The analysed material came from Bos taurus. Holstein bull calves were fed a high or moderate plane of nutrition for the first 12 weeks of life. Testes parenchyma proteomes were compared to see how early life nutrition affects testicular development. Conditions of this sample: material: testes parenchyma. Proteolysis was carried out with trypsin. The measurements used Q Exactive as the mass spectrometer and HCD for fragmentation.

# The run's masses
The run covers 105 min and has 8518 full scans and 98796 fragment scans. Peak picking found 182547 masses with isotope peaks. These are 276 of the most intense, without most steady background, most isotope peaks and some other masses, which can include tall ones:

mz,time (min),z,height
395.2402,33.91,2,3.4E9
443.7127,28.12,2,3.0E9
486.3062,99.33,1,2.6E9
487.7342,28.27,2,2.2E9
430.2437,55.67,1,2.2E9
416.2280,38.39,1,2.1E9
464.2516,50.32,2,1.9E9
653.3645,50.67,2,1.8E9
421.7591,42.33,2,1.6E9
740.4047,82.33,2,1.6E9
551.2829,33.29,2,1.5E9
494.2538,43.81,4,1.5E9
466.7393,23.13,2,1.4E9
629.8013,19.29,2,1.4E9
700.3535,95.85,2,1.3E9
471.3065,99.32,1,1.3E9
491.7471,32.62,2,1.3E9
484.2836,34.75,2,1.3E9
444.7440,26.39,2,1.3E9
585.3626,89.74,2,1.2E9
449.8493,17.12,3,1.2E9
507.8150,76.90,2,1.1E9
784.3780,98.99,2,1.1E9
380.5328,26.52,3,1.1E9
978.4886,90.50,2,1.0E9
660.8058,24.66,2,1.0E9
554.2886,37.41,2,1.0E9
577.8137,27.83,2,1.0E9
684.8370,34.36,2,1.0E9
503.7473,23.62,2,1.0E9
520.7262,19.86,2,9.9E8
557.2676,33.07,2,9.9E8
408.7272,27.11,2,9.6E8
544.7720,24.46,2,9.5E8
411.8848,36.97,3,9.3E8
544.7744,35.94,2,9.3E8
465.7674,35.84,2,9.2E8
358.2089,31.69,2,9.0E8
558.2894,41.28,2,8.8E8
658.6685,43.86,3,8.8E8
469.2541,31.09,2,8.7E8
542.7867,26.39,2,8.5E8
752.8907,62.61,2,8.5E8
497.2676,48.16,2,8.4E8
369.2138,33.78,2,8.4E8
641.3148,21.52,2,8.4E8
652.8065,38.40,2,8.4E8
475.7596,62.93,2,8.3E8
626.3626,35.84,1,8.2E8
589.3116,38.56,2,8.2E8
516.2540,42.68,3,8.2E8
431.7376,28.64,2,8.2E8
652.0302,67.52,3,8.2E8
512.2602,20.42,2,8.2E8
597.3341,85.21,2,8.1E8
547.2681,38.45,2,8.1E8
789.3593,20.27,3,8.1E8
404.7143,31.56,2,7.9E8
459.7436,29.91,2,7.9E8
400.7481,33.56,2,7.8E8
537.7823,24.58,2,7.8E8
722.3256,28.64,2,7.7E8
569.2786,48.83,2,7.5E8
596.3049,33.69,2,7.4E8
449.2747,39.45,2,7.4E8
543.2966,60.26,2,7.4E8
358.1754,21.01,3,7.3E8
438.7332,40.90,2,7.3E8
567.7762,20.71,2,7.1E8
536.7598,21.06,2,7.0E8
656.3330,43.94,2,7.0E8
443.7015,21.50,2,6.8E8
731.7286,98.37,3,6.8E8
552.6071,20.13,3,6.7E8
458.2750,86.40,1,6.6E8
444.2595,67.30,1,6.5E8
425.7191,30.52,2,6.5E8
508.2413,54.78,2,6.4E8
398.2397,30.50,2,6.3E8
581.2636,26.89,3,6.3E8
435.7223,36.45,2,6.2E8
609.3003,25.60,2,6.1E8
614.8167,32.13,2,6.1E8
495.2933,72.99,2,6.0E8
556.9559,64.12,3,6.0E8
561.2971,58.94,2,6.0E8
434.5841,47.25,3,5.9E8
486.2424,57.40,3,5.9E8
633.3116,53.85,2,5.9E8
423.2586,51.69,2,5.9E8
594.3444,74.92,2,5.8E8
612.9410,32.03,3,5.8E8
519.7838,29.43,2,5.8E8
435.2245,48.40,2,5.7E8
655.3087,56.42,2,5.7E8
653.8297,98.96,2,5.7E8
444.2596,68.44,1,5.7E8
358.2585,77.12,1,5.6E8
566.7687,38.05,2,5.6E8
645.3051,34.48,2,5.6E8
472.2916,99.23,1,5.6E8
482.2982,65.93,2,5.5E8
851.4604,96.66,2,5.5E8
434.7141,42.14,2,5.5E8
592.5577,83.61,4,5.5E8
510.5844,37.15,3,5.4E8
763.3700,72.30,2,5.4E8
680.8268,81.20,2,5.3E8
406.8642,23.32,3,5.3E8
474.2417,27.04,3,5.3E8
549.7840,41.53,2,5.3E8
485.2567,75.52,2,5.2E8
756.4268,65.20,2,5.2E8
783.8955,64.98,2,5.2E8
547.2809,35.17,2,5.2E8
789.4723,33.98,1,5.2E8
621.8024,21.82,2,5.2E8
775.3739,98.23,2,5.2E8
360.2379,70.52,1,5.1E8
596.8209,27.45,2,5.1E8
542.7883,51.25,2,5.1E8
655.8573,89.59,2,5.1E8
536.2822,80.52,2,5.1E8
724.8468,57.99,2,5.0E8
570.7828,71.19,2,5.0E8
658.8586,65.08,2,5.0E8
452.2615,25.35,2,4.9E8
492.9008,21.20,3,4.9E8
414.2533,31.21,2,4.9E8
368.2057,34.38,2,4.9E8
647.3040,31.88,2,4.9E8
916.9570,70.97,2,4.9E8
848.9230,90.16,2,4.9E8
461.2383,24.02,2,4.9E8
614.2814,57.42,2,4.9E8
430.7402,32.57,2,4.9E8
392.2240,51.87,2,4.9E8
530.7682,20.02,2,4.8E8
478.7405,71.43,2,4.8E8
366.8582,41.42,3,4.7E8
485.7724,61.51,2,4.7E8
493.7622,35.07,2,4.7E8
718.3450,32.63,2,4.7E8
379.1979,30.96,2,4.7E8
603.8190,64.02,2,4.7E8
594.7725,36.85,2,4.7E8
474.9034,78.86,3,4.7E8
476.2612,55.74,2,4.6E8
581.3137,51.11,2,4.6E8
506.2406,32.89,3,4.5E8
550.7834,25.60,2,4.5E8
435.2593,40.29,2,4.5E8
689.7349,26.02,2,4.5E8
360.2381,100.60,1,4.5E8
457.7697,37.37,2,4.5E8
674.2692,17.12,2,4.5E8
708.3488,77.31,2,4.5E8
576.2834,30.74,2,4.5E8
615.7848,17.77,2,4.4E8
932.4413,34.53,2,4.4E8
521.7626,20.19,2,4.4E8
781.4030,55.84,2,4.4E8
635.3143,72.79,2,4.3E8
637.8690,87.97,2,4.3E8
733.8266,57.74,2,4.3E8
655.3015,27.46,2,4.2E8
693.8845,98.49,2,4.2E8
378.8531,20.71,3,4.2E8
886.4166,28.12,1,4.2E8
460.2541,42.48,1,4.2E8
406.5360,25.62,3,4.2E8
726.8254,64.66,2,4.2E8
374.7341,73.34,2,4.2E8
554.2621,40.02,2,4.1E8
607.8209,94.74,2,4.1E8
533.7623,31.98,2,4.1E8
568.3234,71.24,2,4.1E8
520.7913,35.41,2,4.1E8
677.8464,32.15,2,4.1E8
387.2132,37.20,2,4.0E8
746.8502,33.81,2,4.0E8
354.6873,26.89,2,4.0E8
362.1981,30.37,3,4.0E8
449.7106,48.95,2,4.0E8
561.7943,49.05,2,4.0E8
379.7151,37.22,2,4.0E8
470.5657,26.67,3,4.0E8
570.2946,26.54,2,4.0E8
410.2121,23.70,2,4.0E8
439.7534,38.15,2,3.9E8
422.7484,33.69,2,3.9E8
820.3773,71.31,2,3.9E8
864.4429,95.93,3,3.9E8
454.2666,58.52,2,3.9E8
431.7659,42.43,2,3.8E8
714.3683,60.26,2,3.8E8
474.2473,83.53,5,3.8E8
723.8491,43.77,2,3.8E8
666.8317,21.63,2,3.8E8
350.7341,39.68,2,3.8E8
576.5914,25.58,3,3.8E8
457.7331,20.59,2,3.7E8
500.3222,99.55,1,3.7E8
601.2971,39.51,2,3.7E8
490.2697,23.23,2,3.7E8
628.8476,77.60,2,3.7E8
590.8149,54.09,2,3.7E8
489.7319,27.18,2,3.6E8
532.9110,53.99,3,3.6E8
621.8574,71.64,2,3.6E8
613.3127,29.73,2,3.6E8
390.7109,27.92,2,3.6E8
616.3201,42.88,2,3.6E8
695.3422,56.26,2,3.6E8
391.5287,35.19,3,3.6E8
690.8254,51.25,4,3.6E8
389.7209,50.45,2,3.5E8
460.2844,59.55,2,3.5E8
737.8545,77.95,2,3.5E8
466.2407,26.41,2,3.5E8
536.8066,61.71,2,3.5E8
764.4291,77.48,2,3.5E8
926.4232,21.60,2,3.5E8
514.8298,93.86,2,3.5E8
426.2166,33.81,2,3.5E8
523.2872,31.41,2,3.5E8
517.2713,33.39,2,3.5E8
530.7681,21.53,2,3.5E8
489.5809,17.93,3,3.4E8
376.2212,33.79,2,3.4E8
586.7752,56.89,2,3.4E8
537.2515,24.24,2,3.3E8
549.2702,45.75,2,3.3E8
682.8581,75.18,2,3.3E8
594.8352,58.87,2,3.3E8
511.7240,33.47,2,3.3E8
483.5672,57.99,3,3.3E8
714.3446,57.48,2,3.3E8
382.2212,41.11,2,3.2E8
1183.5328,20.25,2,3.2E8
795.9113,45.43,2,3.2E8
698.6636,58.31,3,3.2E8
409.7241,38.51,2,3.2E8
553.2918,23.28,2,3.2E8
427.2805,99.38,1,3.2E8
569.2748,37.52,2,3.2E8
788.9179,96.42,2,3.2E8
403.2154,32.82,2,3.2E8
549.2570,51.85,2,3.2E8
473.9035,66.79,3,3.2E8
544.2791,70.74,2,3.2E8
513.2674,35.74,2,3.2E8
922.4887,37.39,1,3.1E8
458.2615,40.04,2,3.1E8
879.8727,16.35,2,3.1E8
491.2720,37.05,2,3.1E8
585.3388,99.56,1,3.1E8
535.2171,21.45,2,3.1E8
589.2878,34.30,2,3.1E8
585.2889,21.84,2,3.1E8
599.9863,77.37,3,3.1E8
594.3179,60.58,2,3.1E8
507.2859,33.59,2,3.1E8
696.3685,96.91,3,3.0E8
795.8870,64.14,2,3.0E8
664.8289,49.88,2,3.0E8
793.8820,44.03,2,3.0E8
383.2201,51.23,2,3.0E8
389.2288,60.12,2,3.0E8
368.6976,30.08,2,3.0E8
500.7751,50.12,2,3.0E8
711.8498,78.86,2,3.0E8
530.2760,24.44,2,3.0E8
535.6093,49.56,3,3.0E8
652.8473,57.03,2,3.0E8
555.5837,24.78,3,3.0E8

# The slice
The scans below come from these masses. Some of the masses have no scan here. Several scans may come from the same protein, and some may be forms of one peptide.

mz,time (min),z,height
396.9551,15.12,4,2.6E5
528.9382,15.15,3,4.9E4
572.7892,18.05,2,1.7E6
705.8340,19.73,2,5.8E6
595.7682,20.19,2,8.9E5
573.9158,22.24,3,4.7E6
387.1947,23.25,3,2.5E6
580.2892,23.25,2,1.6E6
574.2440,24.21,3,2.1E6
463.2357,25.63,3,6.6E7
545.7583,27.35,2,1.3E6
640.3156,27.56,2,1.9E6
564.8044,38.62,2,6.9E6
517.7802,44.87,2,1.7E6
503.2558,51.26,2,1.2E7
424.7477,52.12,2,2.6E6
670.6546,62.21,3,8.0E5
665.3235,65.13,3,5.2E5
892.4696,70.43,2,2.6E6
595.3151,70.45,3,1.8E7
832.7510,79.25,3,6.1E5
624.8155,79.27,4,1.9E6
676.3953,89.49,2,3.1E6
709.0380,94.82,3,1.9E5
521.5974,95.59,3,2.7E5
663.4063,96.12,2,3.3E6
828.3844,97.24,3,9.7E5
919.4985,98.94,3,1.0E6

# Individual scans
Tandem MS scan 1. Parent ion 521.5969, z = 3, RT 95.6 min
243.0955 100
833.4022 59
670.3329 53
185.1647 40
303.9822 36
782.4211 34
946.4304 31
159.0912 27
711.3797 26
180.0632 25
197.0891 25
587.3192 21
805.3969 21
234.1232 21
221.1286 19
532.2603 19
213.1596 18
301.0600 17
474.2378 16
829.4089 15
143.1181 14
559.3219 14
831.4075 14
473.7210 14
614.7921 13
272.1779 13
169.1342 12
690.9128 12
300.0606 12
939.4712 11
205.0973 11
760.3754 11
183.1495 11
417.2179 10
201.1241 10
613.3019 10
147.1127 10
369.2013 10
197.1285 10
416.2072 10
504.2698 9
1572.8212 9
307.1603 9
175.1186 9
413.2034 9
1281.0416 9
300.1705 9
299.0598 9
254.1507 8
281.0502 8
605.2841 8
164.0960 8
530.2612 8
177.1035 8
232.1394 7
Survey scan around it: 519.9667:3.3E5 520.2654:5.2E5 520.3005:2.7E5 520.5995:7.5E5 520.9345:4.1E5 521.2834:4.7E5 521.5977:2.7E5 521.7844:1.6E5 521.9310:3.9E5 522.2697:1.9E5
Suggested sequence: FGLWLDADLYHGR (99%)
Source protein: Oxidation resistance protein 1 (NCOA7, F1MP72)
Peaks accounted for:
175.1186: y1
232.1394: y2
369.2013: y3
532.2603: y4
760.3754: y6
831.4075: y7
416.2072: y7(2+)
946.4304: y8
473.7210: y8(2+)
530.2612: y9(2+)
205.0973: b2
614.7921: y10-17(2+)
300.1705: b3-18
177.1035: a2
159.0912: imm. W

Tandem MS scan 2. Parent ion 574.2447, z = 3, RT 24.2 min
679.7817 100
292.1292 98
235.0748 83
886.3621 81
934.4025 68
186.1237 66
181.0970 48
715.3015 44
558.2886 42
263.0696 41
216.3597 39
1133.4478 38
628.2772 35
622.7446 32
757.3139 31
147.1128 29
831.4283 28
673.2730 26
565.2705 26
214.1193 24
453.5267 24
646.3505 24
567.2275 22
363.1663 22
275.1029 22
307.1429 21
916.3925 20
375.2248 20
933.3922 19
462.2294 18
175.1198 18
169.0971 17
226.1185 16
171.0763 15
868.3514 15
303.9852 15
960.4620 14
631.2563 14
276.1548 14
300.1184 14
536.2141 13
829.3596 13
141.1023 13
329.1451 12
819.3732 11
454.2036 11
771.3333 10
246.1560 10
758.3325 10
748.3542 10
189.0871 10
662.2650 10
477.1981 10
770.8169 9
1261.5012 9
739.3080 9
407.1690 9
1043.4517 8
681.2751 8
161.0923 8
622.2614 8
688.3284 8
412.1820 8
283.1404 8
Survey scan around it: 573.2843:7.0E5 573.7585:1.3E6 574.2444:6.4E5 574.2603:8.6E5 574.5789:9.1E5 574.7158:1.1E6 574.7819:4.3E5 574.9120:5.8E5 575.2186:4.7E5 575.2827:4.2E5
Suggested sequence: no peptide assigned

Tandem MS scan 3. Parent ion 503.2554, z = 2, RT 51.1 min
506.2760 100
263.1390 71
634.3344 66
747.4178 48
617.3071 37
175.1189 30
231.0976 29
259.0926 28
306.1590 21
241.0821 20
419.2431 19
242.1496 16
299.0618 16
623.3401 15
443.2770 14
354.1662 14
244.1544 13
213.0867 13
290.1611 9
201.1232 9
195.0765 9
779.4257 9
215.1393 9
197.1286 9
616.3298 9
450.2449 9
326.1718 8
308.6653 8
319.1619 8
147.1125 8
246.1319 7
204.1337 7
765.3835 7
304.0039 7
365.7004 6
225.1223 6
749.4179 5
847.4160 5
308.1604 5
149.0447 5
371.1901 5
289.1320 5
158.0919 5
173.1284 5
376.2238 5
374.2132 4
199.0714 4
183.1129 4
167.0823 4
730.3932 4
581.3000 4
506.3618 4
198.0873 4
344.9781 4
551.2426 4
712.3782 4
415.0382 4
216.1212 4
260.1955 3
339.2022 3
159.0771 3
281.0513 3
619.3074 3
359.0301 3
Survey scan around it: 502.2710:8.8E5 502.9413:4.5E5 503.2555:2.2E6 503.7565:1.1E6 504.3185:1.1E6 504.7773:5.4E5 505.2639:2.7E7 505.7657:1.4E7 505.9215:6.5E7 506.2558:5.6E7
Suggested sequence: EELQSLMR (99%)
Source protein: Pre-B-cell leukemia transcription factor-interacting protein 1 (PBXIP1, A6QLY7)
Peaks accounted for:
175.1189: y1
306.1590: y2
419.2431: y3
506.2760: y4
634.3344: y5
747.4178: y6
374.2132: y6(2+)
259.0926: b2
158.0919: y1-17
289.1320: y2-17
616.3298: y5-18
617.3071: y5-17
308.6653: y5-18(2+)
730.3932: y6-17
365.7004: y6-17(2+)
241.0821: b2-18
354.1662: b3-18
231.0976: a2
173.1284: SL-28 internal
183.1129: SL-18 internal
201.1232: SL internal
242.1496: LQ internal
371.1901: ELQ internal

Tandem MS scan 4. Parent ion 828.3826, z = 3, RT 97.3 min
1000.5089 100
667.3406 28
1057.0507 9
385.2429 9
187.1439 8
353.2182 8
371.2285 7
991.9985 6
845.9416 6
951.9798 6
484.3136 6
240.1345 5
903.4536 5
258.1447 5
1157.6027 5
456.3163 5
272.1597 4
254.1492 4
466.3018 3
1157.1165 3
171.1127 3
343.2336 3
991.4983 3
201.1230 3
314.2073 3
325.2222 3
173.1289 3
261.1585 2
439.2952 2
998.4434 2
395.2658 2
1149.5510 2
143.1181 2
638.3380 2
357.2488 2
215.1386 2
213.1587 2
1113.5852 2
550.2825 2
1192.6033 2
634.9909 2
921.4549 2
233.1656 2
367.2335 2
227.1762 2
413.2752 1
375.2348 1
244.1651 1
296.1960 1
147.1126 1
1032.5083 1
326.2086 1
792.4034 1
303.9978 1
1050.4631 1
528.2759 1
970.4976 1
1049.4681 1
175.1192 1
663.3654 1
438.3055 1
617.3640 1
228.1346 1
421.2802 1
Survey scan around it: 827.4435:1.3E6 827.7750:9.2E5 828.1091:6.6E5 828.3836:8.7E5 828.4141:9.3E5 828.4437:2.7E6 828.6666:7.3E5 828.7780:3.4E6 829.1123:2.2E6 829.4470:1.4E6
Suggested sequence: ENSLLGEDDDFVDLEELSSQTK (90%)
Source protein: Oxidation resistance protein 1 (NCOA7, F1MP72)
Peaks accounted for:
147.1126: y1
550.2825: y5
663.3654: y6
792.4034: y7
921.4549: y8
1149.5510: y10
903.4536: y8-18
Likely co-fragmented peptide: VASLLPPDFQSSLERPELELSR (3+, m/z 828.44): b2 171.1127, y1 175.1192, b3 258.1447, b4 371.2285, y3 375.2348, b5 484.3136, y5 617.3640

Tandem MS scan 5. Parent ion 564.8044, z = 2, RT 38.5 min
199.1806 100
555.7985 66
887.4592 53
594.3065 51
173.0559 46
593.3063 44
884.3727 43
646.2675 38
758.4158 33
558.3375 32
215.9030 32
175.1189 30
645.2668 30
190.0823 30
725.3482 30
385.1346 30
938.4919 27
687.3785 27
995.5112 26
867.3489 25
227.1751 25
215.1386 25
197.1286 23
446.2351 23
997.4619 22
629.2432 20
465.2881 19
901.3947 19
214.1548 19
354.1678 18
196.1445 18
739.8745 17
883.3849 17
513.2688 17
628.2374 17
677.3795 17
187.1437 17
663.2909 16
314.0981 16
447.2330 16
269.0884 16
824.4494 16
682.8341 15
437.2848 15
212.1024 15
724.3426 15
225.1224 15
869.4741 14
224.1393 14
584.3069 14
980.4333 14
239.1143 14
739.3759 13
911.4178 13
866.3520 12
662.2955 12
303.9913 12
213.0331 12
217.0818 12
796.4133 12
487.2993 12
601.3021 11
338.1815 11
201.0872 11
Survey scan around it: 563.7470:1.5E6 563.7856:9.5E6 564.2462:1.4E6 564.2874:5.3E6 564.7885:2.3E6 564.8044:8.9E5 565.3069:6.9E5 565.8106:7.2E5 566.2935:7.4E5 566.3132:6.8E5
Suggested sequence: QLEAEAQALR (99%)
Source protein: Pre-B-cell leukemia transcription factor-interacting protein 1 (PBXIP1, A6QLY7)
Peaks accounted for:
175.1189: y1
487.2993: y4
558.3375: y5
687.3785: y6
758.4158: y7
887.4592: y8
224.1393: b2-18
225.1224: b2-17
354.1678: b3-17
214.1548: a2
555.7985: precursor-18(2+)

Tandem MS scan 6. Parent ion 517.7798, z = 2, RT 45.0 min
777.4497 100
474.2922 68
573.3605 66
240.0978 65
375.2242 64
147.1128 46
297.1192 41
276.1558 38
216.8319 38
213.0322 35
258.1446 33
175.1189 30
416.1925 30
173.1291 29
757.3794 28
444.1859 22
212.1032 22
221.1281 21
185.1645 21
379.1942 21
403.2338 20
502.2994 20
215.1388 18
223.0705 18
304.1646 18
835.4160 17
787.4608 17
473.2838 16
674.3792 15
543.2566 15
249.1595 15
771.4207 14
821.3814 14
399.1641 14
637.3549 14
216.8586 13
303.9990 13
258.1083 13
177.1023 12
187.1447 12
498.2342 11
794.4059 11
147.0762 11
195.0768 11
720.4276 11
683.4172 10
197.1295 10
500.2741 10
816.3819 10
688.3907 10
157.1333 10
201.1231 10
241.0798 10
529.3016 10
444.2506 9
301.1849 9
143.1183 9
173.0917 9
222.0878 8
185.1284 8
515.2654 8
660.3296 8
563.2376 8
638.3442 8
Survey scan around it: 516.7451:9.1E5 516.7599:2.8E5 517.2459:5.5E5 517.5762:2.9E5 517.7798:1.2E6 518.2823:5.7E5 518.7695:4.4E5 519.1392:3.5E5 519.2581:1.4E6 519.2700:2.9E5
Suggested sequence: EQGFVVVEK (99%)
Source protein: Oxidation resistance protein 1 (NCOA7, F1MP72)
Peaks accounted for:
147.1128: y1
276.1558: y2
375.2242: y3
474.2922: y4
573.3605: y5
720.4276: y6
777.4497: y7
258.1083: b2
660.3296: b6
258.1446: y2-18
444.2506: y8-18(2+)
240.0978: b2-18
241.0798: b2-17
297.1192: b3-18
444.1859: b4-18
543.2566: b5-18
304.1646: GFV internal
403.2338: GFVV internal

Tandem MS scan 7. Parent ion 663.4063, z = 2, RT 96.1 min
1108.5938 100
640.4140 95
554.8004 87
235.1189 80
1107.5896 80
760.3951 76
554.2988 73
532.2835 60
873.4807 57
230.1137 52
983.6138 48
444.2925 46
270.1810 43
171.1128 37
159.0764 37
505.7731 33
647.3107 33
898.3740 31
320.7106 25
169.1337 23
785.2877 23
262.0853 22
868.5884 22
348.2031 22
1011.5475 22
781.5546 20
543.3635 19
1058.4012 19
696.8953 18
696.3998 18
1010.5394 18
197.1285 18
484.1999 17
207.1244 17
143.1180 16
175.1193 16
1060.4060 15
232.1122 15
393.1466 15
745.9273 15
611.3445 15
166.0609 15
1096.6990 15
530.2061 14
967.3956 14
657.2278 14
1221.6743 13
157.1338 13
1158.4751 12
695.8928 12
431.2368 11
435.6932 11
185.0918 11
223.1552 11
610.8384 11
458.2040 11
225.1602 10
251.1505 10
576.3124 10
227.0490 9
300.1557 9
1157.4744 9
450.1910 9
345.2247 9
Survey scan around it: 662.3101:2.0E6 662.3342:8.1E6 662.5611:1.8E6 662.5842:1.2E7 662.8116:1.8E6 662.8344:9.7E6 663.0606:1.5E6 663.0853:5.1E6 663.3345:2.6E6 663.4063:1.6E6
Suggested sequence: SAALDSPVLLVIK (90%)
Source protein: Oxidation resistance protein 1 (NCOA7, F1MP72)
Peaks accounted for:
781.5546: y7
868.5884: y8
983.6138: y9
1096.6990: y10
159.0764: b2
230.1137: b3

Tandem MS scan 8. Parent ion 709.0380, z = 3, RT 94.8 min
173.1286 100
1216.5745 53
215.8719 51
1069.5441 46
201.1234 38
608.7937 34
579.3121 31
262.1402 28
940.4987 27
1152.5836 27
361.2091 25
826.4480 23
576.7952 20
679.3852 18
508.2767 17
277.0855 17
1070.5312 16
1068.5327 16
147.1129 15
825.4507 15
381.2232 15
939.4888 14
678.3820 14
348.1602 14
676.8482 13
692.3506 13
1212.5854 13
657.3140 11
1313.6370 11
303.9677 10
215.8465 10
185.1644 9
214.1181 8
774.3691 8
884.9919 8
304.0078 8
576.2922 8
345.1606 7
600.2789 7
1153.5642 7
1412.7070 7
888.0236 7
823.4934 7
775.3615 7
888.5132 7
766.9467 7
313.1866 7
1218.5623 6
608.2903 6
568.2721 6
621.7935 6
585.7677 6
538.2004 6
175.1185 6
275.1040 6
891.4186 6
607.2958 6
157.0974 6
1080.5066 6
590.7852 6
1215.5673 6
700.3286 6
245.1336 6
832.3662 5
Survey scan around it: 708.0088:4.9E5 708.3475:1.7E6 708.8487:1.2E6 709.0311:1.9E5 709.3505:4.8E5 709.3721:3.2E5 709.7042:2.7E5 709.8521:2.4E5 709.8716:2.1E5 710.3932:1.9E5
Suggested sequence: GVVGGVMIVTPNNIMFDPHK (90%)
Source protein: Oxidation resistance protein 1 (NCOA7, F1MP72)
Peaks accounted for:
147.1129: y1
381.2232: y3
774.3691: y6
1212.5854: y10
1313.6370: y11
657.3140: y11(2+)
1412.7070: y12
157.0974: b2
313.1866: b4
Likely co-fragmented peptide: TVM(ox)ENFVAFVDK (2+, m/z 708.35): b2 201.1234, y2 262.1402, b3 348.1602, y3 361.2091, y4 508.2767, y5 579.3121, y6 678.3820, y7 825.4507, y8 939.4888, y9 1068.5327, y10 1215.5673

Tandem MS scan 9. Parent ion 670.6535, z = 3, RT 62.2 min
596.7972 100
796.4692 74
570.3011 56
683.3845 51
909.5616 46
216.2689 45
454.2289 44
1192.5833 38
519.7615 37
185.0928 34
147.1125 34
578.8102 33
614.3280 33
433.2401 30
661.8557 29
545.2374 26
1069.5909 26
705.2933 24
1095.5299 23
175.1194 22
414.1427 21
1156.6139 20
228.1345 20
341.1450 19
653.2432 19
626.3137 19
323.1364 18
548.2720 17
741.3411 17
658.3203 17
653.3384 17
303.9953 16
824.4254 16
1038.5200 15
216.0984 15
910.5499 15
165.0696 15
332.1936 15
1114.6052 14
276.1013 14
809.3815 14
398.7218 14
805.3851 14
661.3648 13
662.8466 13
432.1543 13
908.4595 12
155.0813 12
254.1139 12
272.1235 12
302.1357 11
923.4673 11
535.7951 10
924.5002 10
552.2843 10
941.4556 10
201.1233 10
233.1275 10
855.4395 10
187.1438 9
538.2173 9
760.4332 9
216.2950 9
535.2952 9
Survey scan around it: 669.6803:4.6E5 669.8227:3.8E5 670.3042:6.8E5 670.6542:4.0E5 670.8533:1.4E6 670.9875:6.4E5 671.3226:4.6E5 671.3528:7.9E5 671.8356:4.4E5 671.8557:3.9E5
Suggested sequence: M(ox)QQTEALPGPSLDQWHR (99%)
Source protein: ADP-ribosylation factor-like protein 6-interacting protein 4 (ARL6IP4, A0AAA9TN08)
Peaks accounted for:
175.1194: y1
626.3137: y4
741.3411: y5
941.4556: y7
1038.5200: y8
519.7615: y8(2+)
1095.5299: y9
548.2720: y9(2+)
1192.5833: y10
596.7972: y10(2+)
653.3384: y11(2+)
276.1013: b2
705.2933: b6
302.1357: TEA internal

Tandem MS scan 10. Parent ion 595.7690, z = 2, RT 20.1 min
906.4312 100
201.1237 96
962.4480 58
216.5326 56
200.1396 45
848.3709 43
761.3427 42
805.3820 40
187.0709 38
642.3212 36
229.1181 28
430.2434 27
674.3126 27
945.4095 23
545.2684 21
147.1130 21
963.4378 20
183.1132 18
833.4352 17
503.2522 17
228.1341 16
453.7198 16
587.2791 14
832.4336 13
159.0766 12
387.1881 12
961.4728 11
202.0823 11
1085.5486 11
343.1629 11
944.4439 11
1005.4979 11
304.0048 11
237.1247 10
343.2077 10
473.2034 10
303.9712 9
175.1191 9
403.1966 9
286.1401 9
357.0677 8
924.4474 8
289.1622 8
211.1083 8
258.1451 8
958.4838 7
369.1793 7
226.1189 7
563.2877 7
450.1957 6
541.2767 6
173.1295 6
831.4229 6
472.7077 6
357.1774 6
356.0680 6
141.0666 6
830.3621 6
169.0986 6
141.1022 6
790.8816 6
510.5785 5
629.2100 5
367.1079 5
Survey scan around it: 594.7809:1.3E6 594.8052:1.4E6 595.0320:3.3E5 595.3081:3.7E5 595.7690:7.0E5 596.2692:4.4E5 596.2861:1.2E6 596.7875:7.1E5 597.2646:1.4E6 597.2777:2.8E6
Suggested sequence: DLNSSEDSPAR (99%)
Source protein: Leucine zipper protein 1 (LUZP1, A0A3Q1LIG4)
Peaks accounted for:
175.1191: y1
343.2077: y3
430.2434: y4
545.2684: y5
674.3126: y6
761.3427: y7
848.3709: y8
229.1181: b2
343.1629: b3
830.3621: y8-18
472.7077: y9-18(2+)
473.2034: y9-17(2+)
211.1083: b2-18
201.1237: a2

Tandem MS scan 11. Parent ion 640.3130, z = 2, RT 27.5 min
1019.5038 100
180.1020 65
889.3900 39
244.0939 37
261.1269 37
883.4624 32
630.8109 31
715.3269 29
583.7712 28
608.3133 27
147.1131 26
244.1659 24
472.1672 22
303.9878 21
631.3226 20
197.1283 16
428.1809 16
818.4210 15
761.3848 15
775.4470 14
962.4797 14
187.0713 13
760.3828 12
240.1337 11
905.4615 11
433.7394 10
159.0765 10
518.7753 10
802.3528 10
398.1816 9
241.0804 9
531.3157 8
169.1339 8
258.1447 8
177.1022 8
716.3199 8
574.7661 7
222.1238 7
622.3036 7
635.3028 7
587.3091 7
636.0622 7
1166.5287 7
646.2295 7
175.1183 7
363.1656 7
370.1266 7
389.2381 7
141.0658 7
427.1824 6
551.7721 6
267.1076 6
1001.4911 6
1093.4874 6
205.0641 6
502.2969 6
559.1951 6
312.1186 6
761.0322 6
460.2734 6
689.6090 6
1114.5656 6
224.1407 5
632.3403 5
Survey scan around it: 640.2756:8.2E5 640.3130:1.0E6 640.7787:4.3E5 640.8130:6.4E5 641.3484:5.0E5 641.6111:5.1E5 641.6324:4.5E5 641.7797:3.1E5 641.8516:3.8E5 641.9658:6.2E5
Suggested sequence: IM(ox)GGSGTEAALEK (99%)
Source protein: Leucine zipper protein 1 (LUZP1, A0A3Q1LIG4)
Peaks accounted for:
147.1131: y1
389.2381: y3
460.2734: y4
531.3157: y5
818.4210: y8
905.4615: y9
962.4797: y10
1019.5038: y11
1166.5287: y12
583.7712: y12(2+)
261.1269: b2
258.1447: y2-18
1001.4911: y11-18
551.7721: y12-64(2+)
574.7661: y12-18(2+)
197.1283: b2-64
802.3528: b9-18
608.3133: precursor-64(2+)
Likely co-fragmented peptide: DAGFSSPDGSDPK (2+, m/z 640.27): b2 187.0713, b3 244.0939, y2 244.1659, y7 715.3269, y9 889.3900, y11 1093.4874

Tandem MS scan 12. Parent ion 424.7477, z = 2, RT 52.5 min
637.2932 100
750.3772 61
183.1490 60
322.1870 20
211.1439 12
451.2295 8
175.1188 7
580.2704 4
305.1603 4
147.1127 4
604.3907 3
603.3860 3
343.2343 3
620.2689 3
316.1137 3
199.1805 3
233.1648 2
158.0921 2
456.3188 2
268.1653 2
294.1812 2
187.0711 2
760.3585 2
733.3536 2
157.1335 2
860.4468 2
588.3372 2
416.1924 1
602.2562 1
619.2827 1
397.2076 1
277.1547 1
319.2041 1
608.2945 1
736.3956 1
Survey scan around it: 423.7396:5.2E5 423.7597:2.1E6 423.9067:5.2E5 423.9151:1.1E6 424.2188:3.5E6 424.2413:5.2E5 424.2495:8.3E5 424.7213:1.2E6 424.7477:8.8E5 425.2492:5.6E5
Suggested sequence: GSTFLPVK (90%)
Source protein: Platelet-derived growth factor receptor alpha (PDGFRA, A0A3Q1ME99)
Peaks accounted for:
147.1127: y1
343.2343: y3
456.3188: y4
603.3860: y5

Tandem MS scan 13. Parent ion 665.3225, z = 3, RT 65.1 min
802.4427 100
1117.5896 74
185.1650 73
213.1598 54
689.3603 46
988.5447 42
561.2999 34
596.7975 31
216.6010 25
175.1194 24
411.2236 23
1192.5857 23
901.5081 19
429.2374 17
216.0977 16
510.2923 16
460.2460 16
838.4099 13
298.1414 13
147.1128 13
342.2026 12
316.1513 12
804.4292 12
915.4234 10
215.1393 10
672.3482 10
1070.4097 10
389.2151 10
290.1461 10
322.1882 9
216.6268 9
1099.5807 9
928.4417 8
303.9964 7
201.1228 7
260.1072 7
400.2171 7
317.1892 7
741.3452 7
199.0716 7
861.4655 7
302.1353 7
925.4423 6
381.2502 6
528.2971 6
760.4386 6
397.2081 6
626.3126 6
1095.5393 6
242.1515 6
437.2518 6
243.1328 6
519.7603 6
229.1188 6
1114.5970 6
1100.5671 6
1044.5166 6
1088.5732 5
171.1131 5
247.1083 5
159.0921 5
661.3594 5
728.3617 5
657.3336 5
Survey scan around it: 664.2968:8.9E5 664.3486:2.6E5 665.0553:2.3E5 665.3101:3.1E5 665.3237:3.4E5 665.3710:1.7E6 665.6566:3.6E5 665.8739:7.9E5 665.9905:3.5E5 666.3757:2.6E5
Against scan 9, the neutral mass is about 15.99 Da lighter. The peaks in common include that scan's y1, y4, y5, y8(2+), y9, y10 and y10(2+). Shifted by that mass: that scan's b2 to 260.1072.
Suggested sequence: MQQTEALPGPSLDQWHR (90%)
Source protein: ADP-ribosylation factor-like protein 6-interacting protein 4 (ARL6IP4, A0AAA9TN08)
Peaks accounted for:
175.1194: y1
626.3126: y4
741.3452: y5
519.7603: y8(2+)
1095.5393: y9
1192.5857: y10
596.7975: y10(2+)
260.1072: b2
159.0921: imm. W
Likely co-fragmented peptide: LVESVIQTAVDR (2+, m/z 665.37): b2 213.1598, y2 290.1461, b3 342.2026, y3 389.2151, b4 429.2374, y5 561.2999, y6 689.3603, y7 802.4427, y8 901.5081, y9 988.5447, y10 1117.5896

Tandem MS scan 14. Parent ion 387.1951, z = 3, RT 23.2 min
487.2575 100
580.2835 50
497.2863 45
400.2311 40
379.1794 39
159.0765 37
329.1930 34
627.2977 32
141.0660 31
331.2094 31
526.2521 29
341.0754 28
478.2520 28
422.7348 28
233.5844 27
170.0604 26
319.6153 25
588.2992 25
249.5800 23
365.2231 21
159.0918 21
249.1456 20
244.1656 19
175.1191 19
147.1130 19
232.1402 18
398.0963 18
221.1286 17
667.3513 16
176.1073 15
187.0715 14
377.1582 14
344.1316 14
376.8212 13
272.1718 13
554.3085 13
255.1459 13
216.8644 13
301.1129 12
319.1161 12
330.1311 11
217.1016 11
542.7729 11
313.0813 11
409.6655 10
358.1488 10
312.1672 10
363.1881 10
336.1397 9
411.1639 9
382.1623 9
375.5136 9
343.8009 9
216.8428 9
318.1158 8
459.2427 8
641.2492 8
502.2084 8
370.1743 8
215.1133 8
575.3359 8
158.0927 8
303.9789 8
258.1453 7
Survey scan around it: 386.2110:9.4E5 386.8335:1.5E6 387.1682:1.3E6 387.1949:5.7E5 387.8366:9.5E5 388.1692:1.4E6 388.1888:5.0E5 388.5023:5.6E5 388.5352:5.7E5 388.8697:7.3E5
Suggested sequence: GEEDRELVGR (99%)
Source protein: Pre-B-cell leukemia transcription factor-interacting protein 1 (PBXIP1, A6QLY7)
Peaks accounted for:
175.1191: y1
232.1402: y2
331.2094: y3
365.2231: y6(2+)
422.7348: y7(2+)
487.2575: y8(2+)
187.0715: b2
158.0927: y1-17
215.1133: y2-17
478.2520: y8-18(2+)
542.7729: y9-18(2+)
159.0765: a2

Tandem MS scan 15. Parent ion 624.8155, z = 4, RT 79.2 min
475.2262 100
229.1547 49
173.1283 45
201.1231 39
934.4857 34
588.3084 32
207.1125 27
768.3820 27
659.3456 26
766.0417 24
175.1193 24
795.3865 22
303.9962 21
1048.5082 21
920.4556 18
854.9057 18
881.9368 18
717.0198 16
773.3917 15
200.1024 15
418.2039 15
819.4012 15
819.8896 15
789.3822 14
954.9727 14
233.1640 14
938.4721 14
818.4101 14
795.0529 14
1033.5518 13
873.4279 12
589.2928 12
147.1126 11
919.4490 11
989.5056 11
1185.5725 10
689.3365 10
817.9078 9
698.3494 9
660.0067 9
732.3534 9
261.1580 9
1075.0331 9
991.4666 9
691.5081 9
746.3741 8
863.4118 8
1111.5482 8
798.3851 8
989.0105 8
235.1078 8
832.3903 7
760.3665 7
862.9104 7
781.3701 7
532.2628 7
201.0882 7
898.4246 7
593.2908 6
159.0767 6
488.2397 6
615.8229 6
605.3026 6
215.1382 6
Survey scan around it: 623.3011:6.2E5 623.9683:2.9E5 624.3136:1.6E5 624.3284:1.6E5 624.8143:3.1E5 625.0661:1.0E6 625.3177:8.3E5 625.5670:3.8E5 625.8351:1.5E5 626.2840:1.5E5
Suggested sequence: LSFGDTLQVHNVHGAFNALGGADR (99%)
Source protein: Endoplasmic reticulum-Golgi intermediate compartment protein (ERGIC1, A0AAA9T3D4)
Peaks accounted for:
175.1193: y1
418.2039: y4
475.2262: y5
588.3084: y6
659.3456: y7
773.3917: y8
920.4556: y9
1048.5082: y11
1185.5725: y12
593.2908: y12(2+)
768.3820: y15(2+)
817.9078: y16(2+)
881.9368: y17(2+)
938.4721: y18(2+)
989.0105: y19(2+)
1075.0331: y21(2+)
717.0198: y21(3+)
766.0417: y22(3+)
795.0529: y23(3+)
201.1231: b2
919.4490: b17(2+)
954.9727: b18(2+)
873.4279: y17-17(2+)
173.1283: a2
207.1125: SF-28 internal
215.1382: TL internal
235.1078: SF internal
795.3865: y23(3+) M+1
818.4101: y16(2+) M+1
989.5056: y19(2+) M+1

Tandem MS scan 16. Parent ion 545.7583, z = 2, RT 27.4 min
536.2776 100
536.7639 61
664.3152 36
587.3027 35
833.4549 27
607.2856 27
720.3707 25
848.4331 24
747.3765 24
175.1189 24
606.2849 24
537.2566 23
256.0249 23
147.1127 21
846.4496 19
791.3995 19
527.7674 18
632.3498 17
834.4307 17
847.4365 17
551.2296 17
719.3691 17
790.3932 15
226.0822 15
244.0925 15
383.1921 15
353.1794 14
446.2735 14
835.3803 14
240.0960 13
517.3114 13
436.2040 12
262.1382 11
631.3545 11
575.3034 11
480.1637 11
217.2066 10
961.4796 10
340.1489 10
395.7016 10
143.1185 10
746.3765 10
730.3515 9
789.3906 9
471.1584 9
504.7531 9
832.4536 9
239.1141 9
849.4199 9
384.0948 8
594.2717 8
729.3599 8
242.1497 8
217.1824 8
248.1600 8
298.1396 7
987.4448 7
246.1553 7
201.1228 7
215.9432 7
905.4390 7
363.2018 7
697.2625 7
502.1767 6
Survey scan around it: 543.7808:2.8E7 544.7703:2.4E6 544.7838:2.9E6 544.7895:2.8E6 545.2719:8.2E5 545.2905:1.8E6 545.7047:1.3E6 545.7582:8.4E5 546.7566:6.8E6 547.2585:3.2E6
Suggested sequence: QDIM(ox)PEVDK (90%)
Source protein: Oxidation resistance protein 1 (NCOA7, F1MP72)
Peaks accounted for:
147.1127: y1
262.1382: y2
587.3027: y5
244.0925: b2
226.0822: b2-18
340.1489: b3-17
Likely co-fragmented peptide: QDVDNASLAR (2+, m/z 544.77): y1 175.1189, y2 246.1553, y4 446.2735, y5 517.3114, y6 631.3545, y7 746.3765

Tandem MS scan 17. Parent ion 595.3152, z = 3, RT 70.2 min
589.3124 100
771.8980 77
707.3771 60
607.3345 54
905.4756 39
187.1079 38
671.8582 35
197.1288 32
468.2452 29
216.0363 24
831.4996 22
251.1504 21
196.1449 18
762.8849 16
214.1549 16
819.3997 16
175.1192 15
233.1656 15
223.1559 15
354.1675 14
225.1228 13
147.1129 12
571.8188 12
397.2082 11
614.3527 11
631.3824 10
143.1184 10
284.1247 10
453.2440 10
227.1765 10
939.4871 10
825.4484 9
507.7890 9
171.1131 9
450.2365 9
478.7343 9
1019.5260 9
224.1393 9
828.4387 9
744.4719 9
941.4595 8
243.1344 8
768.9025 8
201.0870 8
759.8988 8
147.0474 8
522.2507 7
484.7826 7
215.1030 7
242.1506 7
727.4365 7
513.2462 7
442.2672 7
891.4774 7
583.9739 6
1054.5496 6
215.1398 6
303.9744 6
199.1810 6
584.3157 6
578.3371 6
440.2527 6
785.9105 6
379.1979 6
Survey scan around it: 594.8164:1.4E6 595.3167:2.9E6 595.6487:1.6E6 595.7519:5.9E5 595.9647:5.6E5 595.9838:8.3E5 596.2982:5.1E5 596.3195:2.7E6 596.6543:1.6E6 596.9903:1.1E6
Suggested sequence: QLEAEAQALRQELER (99%)
Source protein: Pre-B-cell leukemia transcription factor-interacting protein 1 (PBXIP1, A6QLY7)
Peaks accounted for:
175.1192: y1
507.7890: y8(2+)
571.8188: y9(2+)
607.3345: y10(2+)
671.8582: y11(2+)
707.3771: y12(2+)
771.8980: y13(2+)
828.4387: y14(2+)
242.1506: b2
224.1393: b2-18
225.1228: b2-17
354.1675: b3-17
214.1549: a2
589.3124: precursor-18(3+)
201.0870: EA internal
215.1398: LE-28 internal
243.1344: LE internal

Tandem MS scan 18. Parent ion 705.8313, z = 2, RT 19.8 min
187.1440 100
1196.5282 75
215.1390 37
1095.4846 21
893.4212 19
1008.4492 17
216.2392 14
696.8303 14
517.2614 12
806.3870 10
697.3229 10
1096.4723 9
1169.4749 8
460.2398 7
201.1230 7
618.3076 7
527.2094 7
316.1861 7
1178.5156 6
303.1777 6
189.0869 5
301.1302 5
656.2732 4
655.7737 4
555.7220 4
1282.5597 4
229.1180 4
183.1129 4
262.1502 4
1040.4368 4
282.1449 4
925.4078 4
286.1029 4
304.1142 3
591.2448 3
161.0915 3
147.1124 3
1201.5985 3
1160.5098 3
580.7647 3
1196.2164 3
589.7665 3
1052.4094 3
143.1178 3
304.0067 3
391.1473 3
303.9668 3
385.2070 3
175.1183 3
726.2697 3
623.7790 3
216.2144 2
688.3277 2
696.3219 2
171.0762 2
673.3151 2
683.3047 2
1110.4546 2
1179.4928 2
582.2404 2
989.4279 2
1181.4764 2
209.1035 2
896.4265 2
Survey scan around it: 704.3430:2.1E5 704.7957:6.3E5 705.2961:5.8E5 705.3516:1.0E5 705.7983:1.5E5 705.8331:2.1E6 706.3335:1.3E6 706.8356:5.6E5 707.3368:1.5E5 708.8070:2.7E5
Suggested sequence: TITSDSTSTGPSEK (99%)
Source protein: Oxidation resistance protein 1 (NCOA7, F1MP72)
Peaks accounted for:
147.1124: y1
460.2398: y4
517.2614: y5
618.3076: y6
806.3870: y8
893.4212: y9
1008.4492: y10
1095.4846: y11
1196.5282: y12
215.1390: b2
316.1861: b3
1178.5156: y12-18
1179.4928: y12-17
589.7665: y12-18(2+)
385.2070: b4-18
187.1440: a2
696.8303: precursor-18(2+)
697.3229: precursor-17(2+)
161.0915: TS-28 internal
171.0762: TS-18 internal
189.0869: TS internal
286.1029: TSD-18 internal
304.1142: TSD internal
391.1473: TSDS internal

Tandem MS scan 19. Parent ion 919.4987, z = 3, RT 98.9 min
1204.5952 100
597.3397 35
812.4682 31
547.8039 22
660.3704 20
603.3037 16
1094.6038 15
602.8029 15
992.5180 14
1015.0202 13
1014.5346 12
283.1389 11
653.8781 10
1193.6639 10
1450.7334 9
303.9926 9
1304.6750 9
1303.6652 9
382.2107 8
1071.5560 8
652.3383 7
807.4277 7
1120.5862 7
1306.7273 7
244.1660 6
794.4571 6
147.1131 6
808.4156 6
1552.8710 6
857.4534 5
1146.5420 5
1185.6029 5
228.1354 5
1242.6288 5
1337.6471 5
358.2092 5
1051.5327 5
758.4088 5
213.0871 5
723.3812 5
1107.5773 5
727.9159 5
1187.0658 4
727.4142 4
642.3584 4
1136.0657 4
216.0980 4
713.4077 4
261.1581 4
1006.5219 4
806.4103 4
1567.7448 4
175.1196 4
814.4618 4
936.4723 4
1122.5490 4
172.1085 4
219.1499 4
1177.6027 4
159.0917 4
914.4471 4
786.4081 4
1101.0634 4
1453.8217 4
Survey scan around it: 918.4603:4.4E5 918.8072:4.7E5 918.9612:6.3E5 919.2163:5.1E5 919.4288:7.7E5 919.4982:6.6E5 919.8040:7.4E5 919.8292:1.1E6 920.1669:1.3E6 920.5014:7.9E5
Suggested sequence: LFTHTIVPGQVLFVPDANFPSSTLR (99%)
Source protein: Oxidation resistance protein 1 (NCOA7, F1MP72)
Peaks accounted for:
175.1196: y1
660.3704: y6
807.4277: y7
992.5180: y9
1204.5952: y11
602.8029: y11(2+)
1303.6652: y12
652.3383: y12(2+)
1450.7334: y13
261.1581: b2
713.4077: b6
812.4682: b7
1094.6038: b10
547.8039: b10(2+)
1193.6639: b11
597.3397: b11(2+)
653.8781: b12(2+)
1453.8217: b13
727.4142: b13(2+)
1552.8710: b14
642.3584: y6-18
794.4571: b7-18
213.0871: PD internal
228.1354: QV internal
283.1389: PGQ internal
382.2107: VPGQ internal
603.3037: y11(2+) M+1
727.9159: b13(2+) M+1
1304.6750: y12 M+1

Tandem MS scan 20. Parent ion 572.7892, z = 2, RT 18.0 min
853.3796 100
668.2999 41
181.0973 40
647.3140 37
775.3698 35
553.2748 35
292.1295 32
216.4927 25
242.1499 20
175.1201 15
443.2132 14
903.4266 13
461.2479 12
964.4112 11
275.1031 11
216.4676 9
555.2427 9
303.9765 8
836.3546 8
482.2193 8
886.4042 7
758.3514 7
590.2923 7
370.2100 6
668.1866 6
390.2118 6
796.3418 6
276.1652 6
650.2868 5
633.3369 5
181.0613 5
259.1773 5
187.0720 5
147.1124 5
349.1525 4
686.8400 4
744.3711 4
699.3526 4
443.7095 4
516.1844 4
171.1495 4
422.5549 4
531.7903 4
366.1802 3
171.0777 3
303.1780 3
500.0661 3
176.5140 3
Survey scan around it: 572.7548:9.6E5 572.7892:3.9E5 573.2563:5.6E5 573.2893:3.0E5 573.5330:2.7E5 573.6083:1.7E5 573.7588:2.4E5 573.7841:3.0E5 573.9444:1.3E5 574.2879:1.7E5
Suggested sequence: GALQQGEASQR (99%)
Source protein: Pre-B-cell leukemia transcription factor-interacting protein 1 (PBXIP1, A6QLY7)
Peaks accounted for:
175.1201: y1
303.1780: y2
390.2118: y3
461.2479: y4
590.2923: y5
647.3140: y6
775.3698: y7
903.4266: y8
242.1499: b3
370.2100: b4
758.3514: y7-17
886.4042: y8-17
443.2132: y8-18(2+)
443.7095: y8-17(2+)

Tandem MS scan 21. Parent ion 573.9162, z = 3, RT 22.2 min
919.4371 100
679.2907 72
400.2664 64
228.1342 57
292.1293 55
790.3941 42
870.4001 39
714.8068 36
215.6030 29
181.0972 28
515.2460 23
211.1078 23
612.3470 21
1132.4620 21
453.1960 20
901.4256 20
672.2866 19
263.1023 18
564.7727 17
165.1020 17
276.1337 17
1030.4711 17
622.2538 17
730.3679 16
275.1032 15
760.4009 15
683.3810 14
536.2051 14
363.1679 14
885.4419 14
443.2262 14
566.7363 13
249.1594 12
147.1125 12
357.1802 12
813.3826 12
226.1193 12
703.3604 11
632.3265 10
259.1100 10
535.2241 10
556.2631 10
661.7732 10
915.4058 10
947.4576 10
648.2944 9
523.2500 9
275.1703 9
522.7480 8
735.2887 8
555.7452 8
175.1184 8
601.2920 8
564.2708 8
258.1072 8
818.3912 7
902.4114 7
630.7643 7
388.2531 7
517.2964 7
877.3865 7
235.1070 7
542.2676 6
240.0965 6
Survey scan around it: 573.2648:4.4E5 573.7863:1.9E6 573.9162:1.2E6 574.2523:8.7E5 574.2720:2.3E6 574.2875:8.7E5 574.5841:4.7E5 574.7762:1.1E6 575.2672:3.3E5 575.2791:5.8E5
Suggested sequence: YQAPQGC(cam)SGVHEC(cam)AR (99%)
Source protein: Pre-B-cell leukemia transcription factor-interacting protein 1 (PBXIP1, A6QLY7)
Peaks accounted for:
175.1184: y1
535.2241: y4
672.2866: y5
915.4058: y8
1132.4620: y10
566.7363: y10(2+)
630.7643: y11(2+)
679.2907: y12(2+)
453.1960: y12(3+)
714.8068: y13(2+)
292.1293: b2
363.1679: b3
259.1100: y4-18(2+)
622.2538: y11-17(2+)
275.1032: b2-17
Likely co-fragmented peptide: VQESADELQK (2+, m/z 573.79): y1 147.1125, b2 228.1342, y2 275.1703, y3 388.2531, b5 515.2460, y4 517.2964, y5 632.3265, y6 703.3604, y7 790.3941, y8 919.4371

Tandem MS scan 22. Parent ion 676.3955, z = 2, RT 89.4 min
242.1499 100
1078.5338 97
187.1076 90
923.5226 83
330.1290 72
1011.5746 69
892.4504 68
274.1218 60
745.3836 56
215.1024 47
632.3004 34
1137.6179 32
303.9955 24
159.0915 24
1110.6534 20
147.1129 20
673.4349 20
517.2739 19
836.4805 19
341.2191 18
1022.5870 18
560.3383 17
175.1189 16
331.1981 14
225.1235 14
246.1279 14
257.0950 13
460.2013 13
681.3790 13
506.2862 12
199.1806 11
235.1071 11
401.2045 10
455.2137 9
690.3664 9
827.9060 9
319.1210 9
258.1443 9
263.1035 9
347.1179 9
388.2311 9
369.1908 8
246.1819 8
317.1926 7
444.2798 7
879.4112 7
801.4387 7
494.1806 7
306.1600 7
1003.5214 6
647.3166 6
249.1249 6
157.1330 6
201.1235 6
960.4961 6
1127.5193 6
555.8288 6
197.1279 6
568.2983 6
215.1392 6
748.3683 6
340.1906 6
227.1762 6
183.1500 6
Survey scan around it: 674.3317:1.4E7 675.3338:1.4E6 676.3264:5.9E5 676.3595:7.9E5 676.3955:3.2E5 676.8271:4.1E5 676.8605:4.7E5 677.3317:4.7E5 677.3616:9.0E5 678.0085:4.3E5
Suggested sequence: IQVPIEDILPSK (99%)
Source protein: Oxidation resistance protein 1 (NCOA7, F1MP72)
Peaks accounted for:
147.1129: y1
331.1981: y3
444.2798: y4
801.4387: y7
1011.5746: y9
506.2862: y9(2+)
1110.6534: y10
555.8288: y10(2+)
242.1499: b2
341.2191: b3
225.1235: b2-17
455.2137: PIED internal
568.2983: PIEDI internal
681.3790: PIEDIL internal
Likely co-fragmented peptide: LC(cam)WFLDEAAAR (2+, m/z 676.33): y1 175.1189, b2 274.1218, y3 317.1926, y4 388.2311, b3 460.2013, y5 517.2739, y6 632.3004, y7 745.3836, y8 892.4504, y9 1078.5338

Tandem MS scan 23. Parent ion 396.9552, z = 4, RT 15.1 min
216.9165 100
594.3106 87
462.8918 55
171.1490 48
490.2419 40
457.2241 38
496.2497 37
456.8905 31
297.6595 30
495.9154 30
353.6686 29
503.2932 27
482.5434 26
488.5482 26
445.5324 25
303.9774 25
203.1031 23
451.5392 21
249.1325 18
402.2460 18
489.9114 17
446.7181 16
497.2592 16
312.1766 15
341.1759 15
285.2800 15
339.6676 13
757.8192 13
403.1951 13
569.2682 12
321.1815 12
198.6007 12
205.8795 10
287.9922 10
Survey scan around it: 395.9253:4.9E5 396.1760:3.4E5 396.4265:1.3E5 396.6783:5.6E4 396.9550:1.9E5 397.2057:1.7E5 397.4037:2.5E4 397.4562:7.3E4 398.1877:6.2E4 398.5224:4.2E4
Suggested sequence: VVGPREEHSPHRQG (90%)
Source protein: Pre-B-cell leukemia transcription factor-interacting protein 1 (PBXIP1, A6QLY7)
Peaks accounted for:
497.2592: y4
249.1325: y4(2+)
594.3106: y5
297.6595: y5(2+)
341.1759: y6(2+)
462.8918: y12(3+)
495.9154: y13(3+)
496.2497: b9(2+)
171.1490: a2

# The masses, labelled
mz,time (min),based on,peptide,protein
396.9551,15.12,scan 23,VVGPREEHSPHRQG,PBXIP1
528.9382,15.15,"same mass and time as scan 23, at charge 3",VVGPREEHSPHRQG,PBXIP1
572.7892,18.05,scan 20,GALQQGEASQR,PBXIP1
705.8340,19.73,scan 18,TITSDSTSTGPSEK,NCOA7
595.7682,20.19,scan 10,DLNSSEDSPAR,LUZP1
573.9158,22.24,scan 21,YQAPQGC(cam)SGVHEC(cam)AR,PBXIP1
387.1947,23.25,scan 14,GEEDRELVGR,PBXIP1
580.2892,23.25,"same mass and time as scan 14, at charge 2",GEEDRELVGR,PBXIP1
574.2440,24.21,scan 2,unknown,-
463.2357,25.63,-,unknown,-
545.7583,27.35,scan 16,QDIM(ox)PEVDK,NCOA7
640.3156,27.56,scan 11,IM(ox)GGSGTEAALEK,LUZP1
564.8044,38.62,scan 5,QLEAEAQALR,PBXIP1
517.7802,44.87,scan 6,EQGFVVVEK,NCOA7
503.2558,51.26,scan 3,EELQSLMR,PBXIP1
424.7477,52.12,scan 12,GSTFLPVK,PDGFRA
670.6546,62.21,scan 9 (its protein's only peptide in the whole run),M(ox)QQTEALPGPSLDQWHR,ARL6IP4 (rests on one peptide)
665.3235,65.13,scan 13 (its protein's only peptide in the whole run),MQQTEALPGPSLDQWHR,ARL6IP4 (rests on one peptide)
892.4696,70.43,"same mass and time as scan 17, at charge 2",QLEAEAQALRQELER,PBXIP1
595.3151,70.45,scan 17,QLEAEAQALRQELER,PBXIP1
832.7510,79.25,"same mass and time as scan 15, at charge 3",LSFGDTLQVHNVHGAFNALGGADR,ERGIC1
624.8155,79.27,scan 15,LSFGDTLQVHNVHGAFNALGGADR,ERGIC1
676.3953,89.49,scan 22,IQVPIEDILPSK,NCOA7
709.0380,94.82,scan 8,GVVGGVMIVTPNNIMFDPHK,NCOA7
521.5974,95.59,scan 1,FGLWLDADLYHGR,NCOA7
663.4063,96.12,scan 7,SAALDSPVLLVIK,NCOA7
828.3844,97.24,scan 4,ENSLLGEDDDFVDLEELSSQTK,NCOA7
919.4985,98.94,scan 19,LFTHTIVPGQVLFVPDANFPSSTLR,NCOA7

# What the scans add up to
- Scans 1, 4, 6, 7, 8, 16, 18, 19 and 22: 9 peptides of Oxidation resistance protein 1 (NCOA7, F1MP72). These scans cover residues 144-168, 234-253, 340-353, 405-426, 487-495, 634-645, 718-726, 821-833 and 898-910 of its 939 residues.
- Scans 3, 5, 14, 17, 20, 21 and 23: 7 peptides of Pre-B-cell leukemia transcription factor-interacting protein 1 (PBXIP1, A6QLY7). These scans cover residues 297-304, 318-328, 389-403, 508-517, 583-597 and 714-727 of its 727 residues.
- Scans 10 and 11: 2 peptides of Leucine zipper protein 1 (LUZP1, A0A3Q1LIG4). These scans cover residues 767-779 and 928-938 of its 1039 residues.